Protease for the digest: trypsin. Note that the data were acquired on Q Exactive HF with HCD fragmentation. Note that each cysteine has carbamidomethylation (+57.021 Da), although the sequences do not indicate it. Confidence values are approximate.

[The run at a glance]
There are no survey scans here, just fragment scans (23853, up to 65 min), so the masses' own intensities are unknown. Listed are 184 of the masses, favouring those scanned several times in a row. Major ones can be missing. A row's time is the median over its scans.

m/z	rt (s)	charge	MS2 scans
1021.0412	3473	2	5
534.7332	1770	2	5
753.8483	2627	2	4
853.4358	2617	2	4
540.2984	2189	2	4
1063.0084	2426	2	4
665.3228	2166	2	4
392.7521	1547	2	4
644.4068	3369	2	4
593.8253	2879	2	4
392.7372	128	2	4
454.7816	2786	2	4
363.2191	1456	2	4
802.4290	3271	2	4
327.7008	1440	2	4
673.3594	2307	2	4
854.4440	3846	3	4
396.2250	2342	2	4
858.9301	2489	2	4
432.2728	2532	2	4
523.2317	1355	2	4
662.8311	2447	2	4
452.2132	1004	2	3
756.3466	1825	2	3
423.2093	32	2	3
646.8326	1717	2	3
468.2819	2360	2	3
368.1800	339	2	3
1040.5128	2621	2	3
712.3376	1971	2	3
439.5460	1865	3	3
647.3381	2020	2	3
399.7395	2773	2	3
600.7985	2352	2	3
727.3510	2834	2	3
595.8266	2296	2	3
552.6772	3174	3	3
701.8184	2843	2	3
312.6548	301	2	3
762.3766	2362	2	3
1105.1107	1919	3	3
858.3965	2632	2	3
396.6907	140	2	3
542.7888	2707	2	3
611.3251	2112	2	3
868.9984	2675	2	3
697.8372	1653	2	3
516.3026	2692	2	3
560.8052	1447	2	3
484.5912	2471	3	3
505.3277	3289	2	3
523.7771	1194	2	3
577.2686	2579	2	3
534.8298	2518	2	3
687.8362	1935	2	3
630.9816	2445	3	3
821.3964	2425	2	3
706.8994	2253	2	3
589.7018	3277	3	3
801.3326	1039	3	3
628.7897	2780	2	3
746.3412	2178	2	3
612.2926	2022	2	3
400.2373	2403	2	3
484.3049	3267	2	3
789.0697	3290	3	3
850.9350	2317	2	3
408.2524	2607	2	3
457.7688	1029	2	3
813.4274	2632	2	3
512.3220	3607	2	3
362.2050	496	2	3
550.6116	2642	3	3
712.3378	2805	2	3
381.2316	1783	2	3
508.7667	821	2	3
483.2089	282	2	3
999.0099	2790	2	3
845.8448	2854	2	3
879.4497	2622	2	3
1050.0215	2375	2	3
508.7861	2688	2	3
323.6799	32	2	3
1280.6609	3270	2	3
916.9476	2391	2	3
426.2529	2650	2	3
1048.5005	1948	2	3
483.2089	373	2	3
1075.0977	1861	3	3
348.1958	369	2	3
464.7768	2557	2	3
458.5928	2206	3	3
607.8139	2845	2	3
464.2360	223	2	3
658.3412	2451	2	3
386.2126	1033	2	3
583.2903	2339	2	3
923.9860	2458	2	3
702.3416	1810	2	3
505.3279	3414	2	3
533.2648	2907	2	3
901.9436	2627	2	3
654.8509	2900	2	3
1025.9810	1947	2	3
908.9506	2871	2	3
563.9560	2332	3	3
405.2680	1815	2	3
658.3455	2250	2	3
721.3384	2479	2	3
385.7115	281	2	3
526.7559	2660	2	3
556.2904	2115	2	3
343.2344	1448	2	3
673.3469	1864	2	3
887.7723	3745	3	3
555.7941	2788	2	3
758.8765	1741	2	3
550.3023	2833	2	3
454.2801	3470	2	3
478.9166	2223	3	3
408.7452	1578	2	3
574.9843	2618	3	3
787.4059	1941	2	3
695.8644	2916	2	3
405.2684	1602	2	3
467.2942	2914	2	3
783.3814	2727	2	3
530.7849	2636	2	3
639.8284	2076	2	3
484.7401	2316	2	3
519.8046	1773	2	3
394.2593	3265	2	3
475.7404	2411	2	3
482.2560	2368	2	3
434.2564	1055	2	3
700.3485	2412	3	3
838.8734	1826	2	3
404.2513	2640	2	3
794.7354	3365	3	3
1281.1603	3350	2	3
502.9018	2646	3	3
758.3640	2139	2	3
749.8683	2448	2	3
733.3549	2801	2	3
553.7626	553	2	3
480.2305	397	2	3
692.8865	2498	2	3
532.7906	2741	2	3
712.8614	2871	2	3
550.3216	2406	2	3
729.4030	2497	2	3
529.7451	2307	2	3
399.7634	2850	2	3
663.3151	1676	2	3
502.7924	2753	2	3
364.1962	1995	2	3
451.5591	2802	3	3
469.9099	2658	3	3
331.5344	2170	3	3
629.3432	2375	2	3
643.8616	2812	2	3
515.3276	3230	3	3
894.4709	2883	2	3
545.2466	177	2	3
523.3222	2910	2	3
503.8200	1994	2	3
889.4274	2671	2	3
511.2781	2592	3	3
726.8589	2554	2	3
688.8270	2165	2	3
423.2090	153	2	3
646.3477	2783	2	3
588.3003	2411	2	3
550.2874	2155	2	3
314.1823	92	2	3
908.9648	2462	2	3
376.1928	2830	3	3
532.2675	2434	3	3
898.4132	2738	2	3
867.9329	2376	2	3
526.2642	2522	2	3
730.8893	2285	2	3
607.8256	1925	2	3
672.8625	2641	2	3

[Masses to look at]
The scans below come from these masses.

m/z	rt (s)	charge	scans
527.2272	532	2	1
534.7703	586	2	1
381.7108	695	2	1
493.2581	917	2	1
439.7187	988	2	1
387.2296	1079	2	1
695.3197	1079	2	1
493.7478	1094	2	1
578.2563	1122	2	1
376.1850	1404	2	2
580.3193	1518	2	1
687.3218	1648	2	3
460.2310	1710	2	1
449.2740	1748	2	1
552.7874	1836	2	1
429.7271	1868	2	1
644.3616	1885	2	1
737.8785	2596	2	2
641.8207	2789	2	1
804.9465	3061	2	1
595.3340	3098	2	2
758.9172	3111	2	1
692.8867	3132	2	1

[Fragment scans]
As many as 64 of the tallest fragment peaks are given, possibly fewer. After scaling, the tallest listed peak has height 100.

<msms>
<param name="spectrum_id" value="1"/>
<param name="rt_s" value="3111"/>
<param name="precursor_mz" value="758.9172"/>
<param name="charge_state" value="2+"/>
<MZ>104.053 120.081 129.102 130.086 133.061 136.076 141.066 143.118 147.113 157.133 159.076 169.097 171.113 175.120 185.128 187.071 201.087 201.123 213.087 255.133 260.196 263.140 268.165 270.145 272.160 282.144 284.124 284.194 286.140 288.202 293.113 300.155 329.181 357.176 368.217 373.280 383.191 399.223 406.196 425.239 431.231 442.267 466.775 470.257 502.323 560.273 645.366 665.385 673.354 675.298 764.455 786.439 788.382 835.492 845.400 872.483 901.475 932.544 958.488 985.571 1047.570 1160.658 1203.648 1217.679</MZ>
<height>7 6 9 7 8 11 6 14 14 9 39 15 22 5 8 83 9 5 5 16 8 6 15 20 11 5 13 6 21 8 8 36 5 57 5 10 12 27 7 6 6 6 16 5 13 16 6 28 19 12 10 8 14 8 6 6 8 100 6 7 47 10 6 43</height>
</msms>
Assigned peaks: 147.113: y1, 260.196: y2, 373.280: y3, 502.323: y4, 665.385: y5, 764.455: y6, 835.492: y7, 932.544: y8, 466.775: y8^2, 1047.570: y9, 1160.658: y10, 1217.679: y11, 187.071: b2, 300.155: b3, 357.176: b4, 470.257: b5, 129.102: y1-H2O, 130.086: y1-NH3, 282.144: b3-H2O, 159.076: a2, 272.160: a3, 329.181: a4, 442.267: a5, 143.118: internal LG-CO, 157.133: internal AL-CO, 169.097: internal PA, 171.113: internal LG, 185.128: internal AL, 213.087: internal DP, 263.140: internal VY, 268.165: internal PAV, 284.124: internal DPA, 284.194: internal LGL, 286.140: internal GLD, 293.113: internal YE, 383.191: internal GLDP, 399.223: internal LGLD, 406.196: internal YEL, 431.231: internal PAVY, 560.273: internal PAVYE, 673.354: internal PAVYEL, 136.076: Imm-Y
Proposed sequence: DALGLDPAVYELLK (confidence 0.99)

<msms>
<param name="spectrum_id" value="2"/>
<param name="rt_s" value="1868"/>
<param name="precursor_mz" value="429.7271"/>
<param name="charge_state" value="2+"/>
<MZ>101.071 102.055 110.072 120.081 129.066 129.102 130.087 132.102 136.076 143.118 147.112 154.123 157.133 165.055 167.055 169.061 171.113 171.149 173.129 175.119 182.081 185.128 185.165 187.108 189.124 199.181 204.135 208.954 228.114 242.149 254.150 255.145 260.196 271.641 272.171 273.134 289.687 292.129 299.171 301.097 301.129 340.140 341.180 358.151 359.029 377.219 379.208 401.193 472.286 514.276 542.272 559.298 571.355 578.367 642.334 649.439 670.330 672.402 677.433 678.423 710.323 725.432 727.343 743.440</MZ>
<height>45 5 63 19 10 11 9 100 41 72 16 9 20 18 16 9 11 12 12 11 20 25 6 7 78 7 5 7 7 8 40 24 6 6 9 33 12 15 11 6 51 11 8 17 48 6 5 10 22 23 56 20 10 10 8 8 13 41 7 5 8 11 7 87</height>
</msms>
Assigned peaks: 132.102: y1, 189.124: y2, 301.129: b2, 358.151: b3, 542.272: b5, 271.641: b5^2, 670.330: b6, 171.113: y2-H2O, 299.171: y3-H2O, 340.140: b3-H2O, 710.323: b7-NH3, 273.134: a2, 514.276: a5, 642.334: a6, 242.149: internal GAL, 292.129: internal YGA, 101.071: Imm-Q, 110.072: Imm-H, 136.076: Imm-Y
Proposed sequence: HYGALQGL (confidence 0.95)

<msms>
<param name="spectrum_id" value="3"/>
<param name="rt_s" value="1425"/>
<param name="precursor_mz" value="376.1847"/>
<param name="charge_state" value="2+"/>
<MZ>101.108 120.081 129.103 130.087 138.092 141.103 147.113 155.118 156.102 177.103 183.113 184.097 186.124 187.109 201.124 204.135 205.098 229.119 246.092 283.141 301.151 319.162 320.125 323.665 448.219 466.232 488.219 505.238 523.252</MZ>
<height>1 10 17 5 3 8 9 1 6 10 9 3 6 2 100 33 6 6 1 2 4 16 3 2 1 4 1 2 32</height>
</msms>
Assigned peaks: 147.113: y1, 204.135: y2, 319.162: y3, 466.232: y4, 523.252: y5, 229.119: b2, 129.103: y1-H2O, 130.087: y1-NH3, 186.124: y2-H2O, 187.109: y2-NH3, 301.151: y3-H2O, 448.219: y4-H2O, 505.238: y5-H2O, 201.124: a2, 177.103: internal GF-CO, 205.098: internal GF, 320.125: internal GFD, 101.108: Imm-K, 120.081: Imm-F
Proposed sequence: DLGFDGK (confidence 0.99)

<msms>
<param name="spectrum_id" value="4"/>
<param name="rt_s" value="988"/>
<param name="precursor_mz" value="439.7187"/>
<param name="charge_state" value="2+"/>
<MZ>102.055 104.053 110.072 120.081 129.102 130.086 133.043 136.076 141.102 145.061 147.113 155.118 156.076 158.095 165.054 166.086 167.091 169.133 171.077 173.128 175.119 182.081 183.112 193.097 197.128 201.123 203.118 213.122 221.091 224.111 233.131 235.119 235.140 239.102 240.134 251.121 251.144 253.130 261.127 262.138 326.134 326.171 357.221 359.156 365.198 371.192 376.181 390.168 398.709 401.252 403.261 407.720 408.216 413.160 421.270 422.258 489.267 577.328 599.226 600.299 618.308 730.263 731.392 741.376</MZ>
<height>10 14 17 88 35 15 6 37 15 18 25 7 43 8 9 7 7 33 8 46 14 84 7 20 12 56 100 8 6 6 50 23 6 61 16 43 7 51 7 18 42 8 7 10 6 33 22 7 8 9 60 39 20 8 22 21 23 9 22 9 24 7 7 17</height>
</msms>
Assigned peaks: 147.113: y1, 262.138: y2, 376.181: y4, 489.267: y5, 618.308: y6, 731.392: y7, 261.127: b2, 390.168: b3, 129.102: y1-H2O, 130.086: y1-NH3, 359.156: y4-NH3, 600.299: y6-H2O, 197.128: b2-CH4SO, 326.171: b3-CH4SO, 233.131: a2, 407.720: p-CH4SO^2, 102.055: Imm-E, 104.053: Imm-M
Proposed sequence: M[+15.9949]LEIGGDK (confidence 0.55) or M[+15.9949]LEINDK (confidence 0.30)

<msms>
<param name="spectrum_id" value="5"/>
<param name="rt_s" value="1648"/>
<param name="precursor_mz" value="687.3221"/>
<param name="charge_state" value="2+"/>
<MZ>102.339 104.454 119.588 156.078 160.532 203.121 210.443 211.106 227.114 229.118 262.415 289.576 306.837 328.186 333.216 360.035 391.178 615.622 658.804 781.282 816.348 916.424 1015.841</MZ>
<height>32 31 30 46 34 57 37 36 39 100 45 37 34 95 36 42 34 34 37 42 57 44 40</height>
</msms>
Assigned peaks: 156.078: y1, 227.114: y2, 816.348: y9, 229.118: b2, 328.186: b3, 211.106: b2-H2O
Proposed sequence: EVVMVGASTGTDAH (confidence 0.90)

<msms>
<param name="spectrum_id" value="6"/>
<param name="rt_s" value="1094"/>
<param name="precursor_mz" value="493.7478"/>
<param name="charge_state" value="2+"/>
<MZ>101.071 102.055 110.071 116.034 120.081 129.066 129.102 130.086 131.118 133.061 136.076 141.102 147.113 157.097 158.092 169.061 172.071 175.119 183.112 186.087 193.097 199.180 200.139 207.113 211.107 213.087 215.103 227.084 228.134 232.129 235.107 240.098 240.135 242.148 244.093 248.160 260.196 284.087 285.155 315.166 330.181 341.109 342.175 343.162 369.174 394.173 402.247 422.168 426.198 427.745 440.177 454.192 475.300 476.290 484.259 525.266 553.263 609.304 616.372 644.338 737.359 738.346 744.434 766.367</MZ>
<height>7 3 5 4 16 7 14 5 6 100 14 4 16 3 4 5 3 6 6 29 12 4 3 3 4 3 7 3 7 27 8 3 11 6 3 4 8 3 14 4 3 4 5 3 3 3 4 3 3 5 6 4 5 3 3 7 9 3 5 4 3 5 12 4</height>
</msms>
Assigned peaks: none
Proposed sequence: no reliable match

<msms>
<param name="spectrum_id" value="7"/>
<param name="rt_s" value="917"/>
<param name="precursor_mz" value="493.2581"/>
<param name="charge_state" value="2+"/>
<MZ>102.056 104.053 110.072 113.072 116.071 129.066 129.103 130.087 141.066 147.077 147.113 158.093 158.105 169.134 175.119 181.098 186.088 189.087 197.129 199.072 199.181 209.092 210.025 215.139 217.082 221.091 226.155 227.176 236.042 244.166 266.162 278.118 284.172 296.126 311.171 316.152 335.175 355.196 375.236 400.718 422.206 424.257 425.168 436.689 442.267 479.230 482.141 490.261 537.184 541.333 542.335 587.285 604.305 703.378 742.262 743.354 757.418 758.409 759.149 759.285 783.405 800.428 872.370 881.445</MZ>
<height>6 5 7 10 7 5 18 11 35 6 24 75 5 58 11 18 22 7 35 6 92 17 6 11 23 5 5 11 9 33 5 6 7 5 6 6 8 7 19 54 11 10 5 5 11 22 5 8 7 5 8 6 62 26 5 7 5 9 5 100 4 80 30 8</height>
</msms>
Assigned peaks: 175.119: y1, 375.236: y3, 490.261: y4, 604.305: y5, 703.378: y6, 800.428: y7, 400.718: y7^2, 186.088: b2, 587.285: y5-NH3, 783.405: y7-NH3, 479.230: b5-NH3, 158.093: a2, 311.171: internal PVN, 316.152: internal DLS
Proposed sequence: NAPVNDLSR (confidence 0.99)

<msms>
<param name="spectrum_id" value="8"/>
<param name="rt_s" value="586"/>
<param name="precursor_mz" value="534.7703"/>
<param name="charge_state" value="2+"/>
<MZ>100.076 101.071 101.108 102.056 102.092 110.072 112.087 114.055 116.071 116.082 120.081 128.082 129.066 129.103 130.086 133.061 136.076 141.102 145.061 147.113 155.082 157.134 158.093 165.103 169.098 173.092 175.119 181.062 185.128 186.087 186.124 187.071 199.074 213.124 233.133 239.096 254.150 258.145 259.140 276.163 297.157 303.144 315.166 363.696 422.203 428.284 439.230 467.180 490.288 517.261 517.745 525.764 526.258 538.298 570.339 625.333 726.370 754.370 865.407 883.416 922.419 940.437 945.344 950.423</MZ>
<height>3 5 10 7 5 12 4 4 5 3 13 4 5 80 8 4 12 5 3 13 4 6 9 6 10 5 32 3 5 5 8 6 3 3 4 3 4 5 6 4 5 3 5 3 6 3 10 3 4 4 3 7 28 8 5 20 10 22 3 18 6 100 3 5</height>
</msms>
Assigned peaks: 175.119: y1, 276.163: y2, 439.230: y3, 538.298: y4, 625.333: y5, 754.370: y6, 883.416: y7, 940.437: y8, 186.124: b2, 315.166: b3, 158.093: y1-NH3, 259.140: y2-NH3, 422.203: y3-NH3, 865.407: y7-H2O, 922.419: y8-H2O, 169.098: b2-NH3, 297.157: b3-H2O, 101.108: a1, 525.764: p-H2O^2, 526.258: p-NH3^2, 187.071: internal GE, 102.056: Imm-E, 112.087: Imm-R-NH3, 136.076: Imm-Y
Proposed sequence: KGEESVYTR (confidence 0.99)

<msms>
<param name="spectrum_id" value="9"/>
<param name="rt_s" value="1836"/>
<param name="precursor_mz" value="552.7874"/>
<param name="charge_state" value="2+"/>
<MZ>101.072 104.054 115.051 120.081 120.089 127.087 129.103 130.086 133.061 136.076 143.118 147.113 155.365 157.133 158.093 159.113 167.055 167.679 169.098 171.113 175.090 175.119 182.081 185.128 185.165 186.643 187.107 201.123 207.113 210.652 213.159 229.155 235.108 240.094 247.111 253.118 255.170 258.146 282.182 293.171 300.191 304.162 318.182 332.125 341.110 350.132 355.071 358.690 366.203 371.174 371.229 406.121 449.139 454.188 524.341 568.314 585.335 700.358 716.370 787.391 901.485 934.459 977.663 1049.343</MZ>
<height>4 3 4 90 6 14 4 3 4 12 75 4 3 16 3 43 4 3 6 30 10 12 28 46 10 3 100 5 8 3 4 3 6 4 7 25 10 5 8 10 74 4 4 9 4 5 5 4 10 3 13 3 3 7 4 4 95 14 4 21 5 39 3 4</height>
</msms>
Assigned peaks: 175.119: y1, 304.162: y2, 585.335: y5, 293.171: y5^2, 700.358: y6, 787.391: y7, 934.459: y8, 171.113: b2, 318.182: b3, 158.093: y1-NH3, 568.314: y5-NH3, 143.118: a2, 157.133: internal AI-CO, 169.098: internal PA, 185.128: internal AI, 207.113: internal FS-CO, 235.108: internal FS, 282.182: internal PAI, 332.125: internal FSD-H2O, 350.132: internal FSD, 120.081: Imm-F
Proposed sequence: AVFSDPAIER (confidence 0.99)

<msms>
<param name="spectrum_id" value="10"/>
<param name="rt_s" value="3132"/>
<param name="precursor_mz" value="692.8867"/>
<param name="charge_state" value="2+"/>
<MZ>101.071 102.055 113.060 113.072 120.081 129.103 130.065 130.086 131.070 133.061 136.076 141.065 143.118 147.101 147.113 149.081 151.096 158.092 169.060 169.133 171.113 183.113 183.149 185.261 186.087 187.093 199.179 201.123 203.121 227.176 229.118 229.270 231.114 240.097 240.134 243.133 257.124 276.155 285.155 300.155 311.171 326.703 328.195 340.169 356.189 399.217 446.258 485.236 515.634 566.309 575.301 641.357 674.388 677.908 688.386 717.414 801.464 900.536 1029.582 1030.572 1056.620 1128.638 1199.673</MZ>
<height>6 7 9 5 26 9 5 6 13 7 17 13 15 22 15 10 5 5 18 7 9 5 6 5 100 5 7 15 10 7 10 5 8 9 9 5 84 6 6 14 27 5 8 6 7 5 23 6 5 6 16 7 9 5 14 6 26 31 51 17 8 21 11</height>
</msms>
Assigned peaks: 147.113: y1, 276.155: y2, 446.258: y4, 575.301: y5, 688.386: y6, 801.464: y7, 900.536: y8, 1029.582: y9, 1128.638: y10, 1199.673: y11, 186.087: b2, 257.124: b3, 356.189: b4, 485.236: b5, 129.103: y1-H2O, 130.086: y1-NH3, 169.060: b2-NH3, 240.097: b3-NH3, 158.092: a2, 328.195: a4, 143.118: internal AV-CO, 171.113: internal AV, 199.179: internal LL-CO, 201.123: internal VE-CO, 227.176: internal LL, 229.118: internal VE, 243.133: internal LE, 285.155: internal NAV, 300.155: internal AVE, 102.055: Imm-E, 187.093: b2+i
Proposed sequence: ANAVEVLLEGLEK (confidence 0.99)

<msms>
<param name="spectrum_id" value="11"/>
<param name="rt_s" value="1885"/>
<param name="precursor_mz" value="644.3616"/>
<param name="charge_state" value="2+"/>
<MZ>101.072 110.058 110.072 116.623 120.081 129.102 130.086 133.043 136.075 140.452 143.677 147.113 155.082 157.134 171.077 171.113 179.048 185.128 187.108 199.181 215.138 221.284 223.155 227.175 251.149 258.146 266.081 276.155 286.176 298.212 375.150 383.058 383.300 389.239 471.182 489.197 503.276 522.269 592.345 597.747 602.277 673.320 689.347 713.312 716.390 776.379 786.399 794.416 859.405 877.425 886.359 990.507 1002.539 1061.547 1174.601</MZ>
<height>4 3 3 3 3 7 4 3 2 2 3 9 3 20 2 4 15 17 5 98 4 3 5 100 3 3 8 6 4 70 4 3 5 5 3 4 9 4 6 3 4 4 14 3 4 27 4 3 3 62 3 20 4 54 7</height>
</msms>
Assigned peaks: 147.113: y1, 276.155: y2, 389.239: y3, 503.276: y4, 689.347: y6, 776.379: y7, 877.425: y8, 990.507: y9, 1061.547: y10, 227.175: b2, 298.212: b3, 129.102: y1-H2O, 130.086: y1-NH3, 258.146: y2-H2O, 522.269: y10-H2O^2, 199.181: a2, 157.134: internal LA-CO, 185.128: internal LA, 215.138: internal IT, 286.176: internal AIT, 375.150: internal TSGE
Proposed sequence: ILAITSGENIEK (confidence 0.99)

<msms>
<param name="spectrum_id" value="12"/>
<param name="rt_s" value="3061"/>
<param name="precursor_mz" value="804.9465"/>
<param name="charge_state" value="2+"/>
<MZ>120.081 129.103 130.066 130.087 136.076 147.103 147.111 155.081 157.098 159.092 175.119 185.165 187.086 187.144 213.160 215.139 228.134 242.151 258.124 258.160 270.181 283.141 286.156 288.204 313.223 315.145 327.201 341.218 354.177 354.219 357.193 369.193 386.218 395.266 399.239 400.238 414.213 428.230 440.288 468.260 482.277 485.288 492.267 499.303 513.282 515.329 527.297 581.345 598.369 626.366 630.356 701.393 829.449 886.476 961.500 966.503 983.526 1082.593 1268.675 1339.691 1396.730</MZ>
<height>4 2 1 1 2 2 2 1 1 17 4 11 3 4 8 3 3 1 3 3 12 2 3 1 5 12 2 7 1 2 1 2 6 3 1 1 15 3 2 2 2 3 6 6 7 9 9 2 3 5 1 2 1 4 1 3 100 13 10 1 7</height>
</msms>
Assigned peaks: 175.119: y1, 288.204: y2, 515.329: y4, 630.356: y5, 701.393: y6, 829.449: y7, 886.476: y8, 983.526: y9, 492.267: y9^2, 1082.593: y10, 1268.675: y11, 1396.730: y13, 213.160: b2, 270.181: b3, 341.218: b4, 527.297: b5, 626.366: b6, 966.503: y9-NH3, 185.165: a2, 313.223: a4, 499.303: a5, 598.369: a6, 129.103: internal VG-CO, 155.081: internal PG, 157.098: internal VG, 228.134: internal NL, 258.124: internal AW, 258.160: internal WV-CO, 283.141: internal PGQ, 286.156: internal WV, 315.145: internal GAW, 354.177: internal PGQA, 357.193: internal AWV, 414.213: internal VGAW, 159.092: Imm-W
Proposed sequence: IVGAWVPGQADNLLR (confidence 0.99)

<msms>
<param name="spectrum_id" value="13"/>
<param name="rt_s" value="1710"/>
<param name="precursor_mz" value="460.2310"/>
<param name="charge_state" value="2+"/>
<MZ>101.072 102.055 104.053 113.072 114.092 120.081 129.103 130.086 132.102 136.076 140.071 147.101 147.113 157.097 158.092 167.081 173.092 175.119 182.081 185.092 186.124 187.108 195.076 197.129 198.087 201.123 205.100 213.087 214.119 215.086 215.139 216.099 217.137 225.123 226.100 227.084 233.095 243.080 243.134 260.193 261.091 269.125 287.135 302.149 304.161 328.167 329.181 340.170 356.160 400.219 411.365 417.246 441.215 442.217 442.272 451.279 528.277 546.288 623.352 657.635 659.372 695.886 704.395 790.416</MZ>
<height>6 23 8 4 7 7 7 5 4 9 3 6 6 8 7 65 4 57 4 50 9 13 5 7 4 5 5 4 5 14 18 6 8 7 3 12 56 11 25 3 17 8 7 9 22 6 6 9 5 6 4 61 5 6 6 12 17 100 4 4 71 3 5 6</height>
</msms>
Assigned peaks: 175.119: y1, 304.161: y2, 417.246: y3, 546.288: y4, 659.372: y5, 790.416: y6, 261.091: b2, 158.092: y1-NH3, 287.135: y2-NH3, 400.219: y3-NH3, 528.277: y4-H2O, 243.080: b2-H2O, 356.160: b3-H2O, 102.055: a1, 233.095: a2, 215.139: internal IE-CO, 225.123: internal IE-H2O, 243.134: internal IE, 104.053: Imm-M
Proposed sequence: EMIELER (confidence 0.99)

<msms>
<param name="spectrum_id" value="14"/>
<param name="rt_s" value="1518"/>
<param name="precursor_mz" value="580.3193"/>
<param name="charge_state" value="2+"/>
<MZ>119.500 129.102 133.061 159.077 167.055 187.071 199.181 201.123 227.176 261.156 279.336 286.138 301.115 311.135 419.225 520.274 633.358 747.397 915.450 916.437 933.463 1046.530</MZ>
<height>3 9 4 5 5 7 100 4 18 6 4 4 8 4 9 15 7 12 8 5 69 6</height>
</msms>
Assigned peaks: 261.156: y2, 419.225: y4, 520.274: y5, 633.358: y6, 747.397: y7, 933.463: y9, 227.176: b2, 129.102: y1-H2O, 915.450: y9-H2O, 916.437: y9-NH3, 199.181: a2, 159.077: internal TG, 187.071: internal GE, 301.115: internal GEN
Proposed sequence: LIGENLTGTNK (confidence 0.99)

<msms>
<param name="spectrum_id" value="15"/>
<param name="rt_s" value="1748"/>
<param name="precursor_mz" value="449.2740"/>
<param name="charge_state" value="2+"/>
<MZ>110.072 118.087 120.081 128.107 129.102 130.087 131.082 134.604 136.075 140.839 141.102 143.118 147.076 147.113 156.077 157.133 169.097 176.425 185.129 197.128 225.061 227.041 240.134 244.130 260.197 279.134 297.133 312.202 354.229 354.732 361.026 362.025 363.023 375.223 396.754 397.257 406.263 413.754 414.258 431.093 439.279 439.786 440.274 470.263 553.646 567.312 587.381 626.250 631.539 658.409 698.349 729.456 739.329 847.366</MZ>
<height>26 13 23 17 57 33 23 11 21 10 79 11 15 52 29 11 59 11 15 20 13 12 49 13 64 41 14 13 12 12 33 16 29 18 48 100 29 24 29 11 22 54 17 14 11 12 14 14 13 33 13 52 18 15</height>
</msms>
Assigned peaks: 147.113: y1, 260.197: y2, 375.223: y3, 587.381: y5, 658.409: y6, 729.456: y7, 413.754: y8^2, 169.097: b2, 240.134: b3, 129.102: y1-H2O, 130.087: y1-NH3, 141.102: a2, 440.274: p-H2O^2, 567.312: internal PAAIVD
Proposed sequence: APAAIVDLK (confidence 0.99)

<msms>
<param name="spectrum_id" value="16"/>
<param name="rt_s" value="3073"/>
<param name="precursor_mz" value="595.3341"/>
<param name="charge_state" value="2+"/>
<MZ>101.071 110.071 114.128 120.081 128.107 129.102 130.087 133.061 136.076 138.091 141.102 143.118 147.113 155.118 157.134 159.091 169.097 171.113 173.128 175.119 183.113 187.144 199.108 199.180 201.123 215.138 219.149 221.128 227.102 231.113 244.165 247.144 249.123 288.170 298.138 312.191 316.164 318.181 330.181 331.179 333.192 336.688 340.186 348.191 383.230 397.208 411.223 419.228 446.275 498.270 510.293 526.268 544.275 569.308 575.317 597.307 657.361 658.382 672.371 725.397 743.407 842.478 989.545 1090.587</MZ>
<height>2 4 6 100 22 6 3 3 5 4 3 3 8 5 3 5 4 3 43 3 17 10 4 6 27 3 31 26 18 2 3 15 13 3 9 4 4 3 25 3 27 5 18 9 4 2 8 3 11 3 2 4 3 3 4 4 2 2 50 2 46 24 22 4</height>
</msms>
Assigned peaks: 147.113: y1, 333.192: y2, 446.275: y3, 575.317: y4, 672.371: y5, 336.688: y5^2, 743.407: y6, 842.478: y7, 989.545: y8, 1090.587: y9, 201.123: b2, 348.191: b3, 129.102: y1-H2O, 130.087: y1-NH3, 316.164: y2-NH3, 725.397: y6-H2O, 183.113: b2-H2O, 330.181: b3-H2O, 173.128: a2, 141.102: internal AP-CO, 143.118: internal VA-CO, 169.097: internal AP, 171.113: internal VA, 199.108: internal PE-CO, 219.149: internal FV-CO, 221.128: internal TF-CO, 227.102: internal PE, 231.113: internal TF-H2O, 247.144: internal FV, 249.123: internal TF, 298.138: internal APE, 318.181: internal FVA, 340.186: internal PEI, 397.208: internal VAPE, 411.223: internal APEI, 419.228: internal TFVA, 526.268: internal PEIW, 120.081: Imm-F, 159.091: Imm-W
Proposed sequence: VTFVAPEIWK (confidence 0.99)

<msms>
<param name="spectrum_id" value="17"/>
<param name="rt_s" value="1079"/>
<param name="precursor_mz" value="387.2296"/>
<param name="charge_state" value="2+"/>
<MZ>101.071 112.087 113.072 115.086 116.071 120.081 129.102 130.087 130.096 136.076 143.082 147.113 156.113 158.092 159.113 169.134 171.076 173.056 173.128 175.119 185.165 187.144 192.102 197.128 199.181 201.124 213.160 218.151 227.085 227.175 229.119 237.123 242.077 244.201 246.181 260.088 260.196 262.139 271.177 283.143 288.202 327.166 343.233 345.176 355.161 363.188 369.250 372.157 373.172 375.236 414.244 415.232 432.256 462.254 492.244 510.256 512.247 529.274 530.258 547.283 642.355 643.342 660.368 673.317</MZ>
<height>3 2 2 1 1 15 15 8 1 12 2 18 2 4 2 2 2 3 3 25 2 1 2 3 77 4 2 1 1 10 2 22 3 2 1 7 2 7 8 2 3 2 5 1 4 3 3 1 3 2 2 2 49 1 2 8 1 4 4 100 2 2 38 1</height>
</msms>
Assigned peaks: 175.119: y1, 288.202: y2, 375.236: y3, 432.256: y4, 547.283: y5, 660.368: y6, 227.175: b2, 158.092: y1-NH3, 271.177: y2-NH3, 414.244: y4-H2O, 415.232: y4-NH3, 529.274: y5-H2O, 530.258: y5-NH3, 642.355: y6-H2O, 643.342: y6-NH3, 199.181: a2, 173.056: internal DG, 173.128: internal SI-CO, 201.124: internal SI, 229.119: internal ID, 242.077: internal DGS-H2O, 260.088: internal DGS, 373.172: internal IDGS, 112.087: Imm-R-NH3
Proposed sequence: IIDGSIR (confidence 0.99)

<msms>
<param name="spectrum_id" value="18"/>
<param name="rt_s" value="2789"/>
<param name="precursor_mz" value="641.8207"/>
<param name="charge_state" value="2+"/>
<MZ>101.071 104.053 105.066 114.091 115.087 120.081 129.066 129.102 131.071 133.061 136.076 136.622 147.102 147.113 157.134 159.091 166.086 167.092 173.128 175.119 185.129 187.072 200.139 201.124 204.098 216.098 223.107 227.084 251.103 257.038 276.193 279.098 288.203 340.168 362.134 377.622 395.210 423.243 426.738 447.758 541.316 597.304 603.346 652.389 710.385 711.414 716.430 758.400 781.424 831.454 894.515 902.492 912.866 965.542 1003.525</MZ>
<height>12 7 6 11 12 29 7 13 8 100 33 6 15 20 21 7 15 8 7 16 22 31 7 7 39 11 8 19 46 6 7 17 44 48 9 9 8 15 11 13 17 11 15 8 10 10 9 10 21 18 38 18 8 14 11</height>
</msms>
Assigned peaks: 175.119: y1, 288.203: y2, 603.346: y5, 716.430: y6, 831.454: y7, 902.492: y8, 279.098: b2, 362.134: b3-H2O, 251.103: a2, 136.076: Imm-Y
Proposed sequence: DYTADIVTDIR selected as M+1 (confidence 0.99)

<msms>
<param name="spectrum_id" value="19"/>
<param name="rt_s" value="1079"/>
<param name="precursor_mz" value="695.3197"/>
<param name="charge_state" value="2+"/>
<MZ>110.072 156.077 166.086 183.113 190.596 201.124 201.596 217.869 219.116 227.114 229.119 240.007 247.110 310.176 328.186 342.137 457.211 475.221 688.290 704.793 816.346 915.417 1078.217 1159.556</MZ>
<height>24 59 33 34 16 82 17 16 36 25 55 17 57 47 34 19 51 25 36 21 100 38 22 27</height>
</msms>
Relative to scan 5, the neutral mass is about 16.00 Da heavier. Shared peaks include that scan's b2, b3, y1, y2 and y9.
Assigned peaks: 156.077: y1, 227.114: y2, 342.137: y3, 688.290: y7, 816.346: y9, 915.417: y10, 229.119: b2, 328.186: b3, 475.221: b4, 310.176: b3-H2O, 457.211: b4-H2O, 201.124: a2, 219.116: internal VM[+15.9949]-CO, 247.110: internal VM[+15.9949], 110.072: Imm-H
Proposed sequence: EVVM[+15.9949]VGASTGTDAH (confidence 0.99)

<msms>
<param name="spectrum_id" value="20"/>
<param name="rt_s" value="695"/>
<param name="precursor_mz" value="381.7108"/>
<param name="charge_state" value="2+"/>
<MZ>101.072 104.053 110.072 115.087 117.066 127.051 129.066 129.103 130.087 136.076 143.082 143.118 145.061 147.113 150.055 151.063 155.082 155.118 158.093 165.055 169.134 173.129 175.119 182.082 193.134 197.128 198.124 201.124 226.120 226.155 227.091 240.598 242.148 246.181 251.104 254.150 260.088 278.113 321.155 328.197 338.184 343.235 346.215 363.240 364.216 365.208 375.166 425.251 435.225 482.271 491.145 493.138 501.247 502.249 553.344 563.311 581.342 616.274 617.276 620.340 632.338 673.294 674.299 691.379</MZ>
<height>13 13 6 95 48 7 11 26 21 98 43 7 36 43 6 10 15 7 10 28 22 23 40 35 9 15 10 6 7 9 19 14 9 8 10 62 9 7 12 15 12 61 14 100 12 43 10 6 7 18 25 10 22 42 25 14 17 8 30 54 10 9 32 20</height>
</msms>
Assigned peaks: 147.113: y1, 246.181: y2, 343.235: y3, 620.340: y6, 691.379: y7, 143.082: b2, 129.103: y1-H2O, 130.087: y1-NH3, 115.087: a2, 278.113: internal GGY, 375.166: internal GGYP, 136.076: Imm-Y
Proposed sequence: AAGGYPVK (confidence 0.99)

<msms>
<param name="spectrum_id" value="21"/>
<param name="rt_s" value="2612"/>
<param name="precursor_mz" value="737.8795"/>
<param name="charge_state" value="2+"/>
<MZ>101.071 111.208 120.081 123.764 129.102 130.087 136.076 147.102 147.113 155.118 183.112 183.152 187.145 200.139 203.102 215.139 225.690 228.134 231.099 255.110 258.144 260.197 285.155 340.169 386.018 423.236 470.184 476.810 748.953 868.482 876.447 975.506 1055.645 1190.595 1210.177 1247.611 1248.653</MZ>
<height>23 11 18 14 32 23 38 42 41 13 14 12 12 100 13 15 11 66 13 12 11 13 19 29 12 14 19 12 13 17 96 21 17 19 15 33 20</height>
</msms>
Assigned peaks: 147.113: y1, 260.197: y2, 876.447: y7, 975.506: y8, 1190.595: y10, 1247.611: y11, 228.134: b2, 285.155: b3, 129.102: y1-H2O, 130.087: y1-NH3, 200.139: a2, 258.144: internal LGS, 470.184: internal PNEE, 101.071: Imm-Q, 120.081: Imm-F
Proposed sequence: NLGSQVPNEEFIK (confidence 0.99)

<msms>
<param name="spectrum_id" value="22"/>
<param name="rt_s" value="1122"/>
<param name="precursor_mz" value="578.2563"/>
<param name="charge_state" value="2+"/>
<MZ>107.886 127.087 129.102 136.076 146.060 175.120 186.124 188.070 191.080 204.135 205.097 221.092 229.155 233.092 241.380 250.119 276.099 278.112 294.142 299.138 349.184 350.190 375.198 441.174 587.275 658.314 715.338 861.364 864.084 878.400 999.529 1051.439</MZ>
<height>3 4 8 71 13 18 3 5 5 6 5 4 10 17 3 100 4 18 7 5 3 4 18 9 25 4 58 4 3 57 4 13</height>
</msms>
Assigned peaks: 175.120: y1, 375.198: y3, 587.275: y5, 294.142: y5^2, 658.314: y6, 715.338: y7, 878.400: y8, 278.112: b2, 441.174: b3, 861.364: y8-NH3, 250.119: a2, 221.092: internal YG, 136.076: Imm-Y
Proposed sequence: NYYGAPDAER (confidence 0.99)

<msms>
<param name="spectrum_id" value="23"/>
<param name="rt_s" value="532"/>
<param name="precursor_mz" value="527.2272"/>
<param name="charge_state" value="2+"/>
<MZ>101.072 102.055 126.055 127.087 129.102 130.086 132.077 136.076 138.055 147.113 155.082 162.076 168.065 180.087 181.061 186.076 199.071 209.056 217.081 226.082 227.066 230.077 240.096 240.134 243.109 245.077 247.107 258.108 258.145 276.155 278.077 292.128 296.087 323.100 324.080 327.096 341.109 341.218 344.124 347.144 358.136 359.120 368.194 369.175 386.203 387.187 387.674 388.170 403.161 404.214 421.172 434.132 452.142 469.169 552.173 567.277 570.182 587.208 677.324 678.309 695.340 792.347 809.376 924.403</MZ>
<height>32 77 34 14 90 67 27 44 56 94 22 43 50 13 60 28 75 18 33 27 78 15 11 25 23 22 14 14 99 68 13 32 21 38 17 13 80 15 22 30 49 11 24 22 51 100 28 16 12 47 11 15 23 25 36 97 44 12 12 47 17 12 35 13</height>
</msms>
Assigned peaks: 147.113: y1, 276.155: y2, 404.214: y3, 567.277: y4, 695.340: y5, 809.376: y6, 924.403: y7, 245.077: b2, 359.120: b3, 129.102: y1-H2O, 130.086: y1-NH3, 258.145: y2-H2O, 386.203: y3-H2O, 387.187: y3-NH3, 677.324: y5-H2O, 678.309: y5-NH3, 792.347: y6-NH3, 227.066: b2-H2O, 341.109: b3-H2O, 469.169: b4-H2O, 102.055: a1, 217.081: a2, 230.077: internal DN, 240.096: internal QE-H2O, 243.109: internal NQ, 258.108: internal QE, 292.128: internal QY, 358.136: internal DNQ, 403.161: internal YQE-H2O, 421.172: internal YQE, 101.072: Imm-Q, 136.076: Imm-Y
Proposed sequence: EDNQYQEK (confidence 0.99)

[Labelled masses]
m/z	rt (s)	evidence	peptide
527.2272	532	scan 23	EDNQYQEK
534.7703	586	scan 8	KGEESVYTR
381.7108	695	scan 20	AAGGYPVK
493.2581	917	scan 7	NAPVNDLSR
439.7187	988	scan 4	M[+15.9949]LEIGGDK (uncertain)
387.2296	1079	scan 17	IIDGSIR
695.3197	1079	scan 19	EVVM[+15.9949]VGASTGTDAH
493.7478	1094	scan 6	unlabelled
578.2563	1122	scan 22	NYYGAPDAER
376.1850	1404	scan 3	DLGFDGK
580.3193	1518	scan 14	LIGENLTGTNK
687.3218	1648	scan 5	EVVMVGASTGTDAH
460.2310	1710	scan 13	EMIELER
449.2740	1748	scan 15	APAAIVDLK
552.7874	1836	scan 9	AVFSDPAIER
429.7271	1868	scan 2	HYGALQGL
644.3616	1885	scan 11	ILAITSGENIEK
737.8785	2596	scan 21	NLGSQVPNEEFIK
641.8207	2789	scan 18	DYTADIVTDIR selected as M+1
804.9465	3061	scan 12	IVGAWVPGQADNLLR
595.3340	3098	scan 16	VTFVAPEIWK
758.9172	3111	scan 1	DALGLDPAVYELLK
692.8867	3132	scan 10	ANAVEVLLEGLEK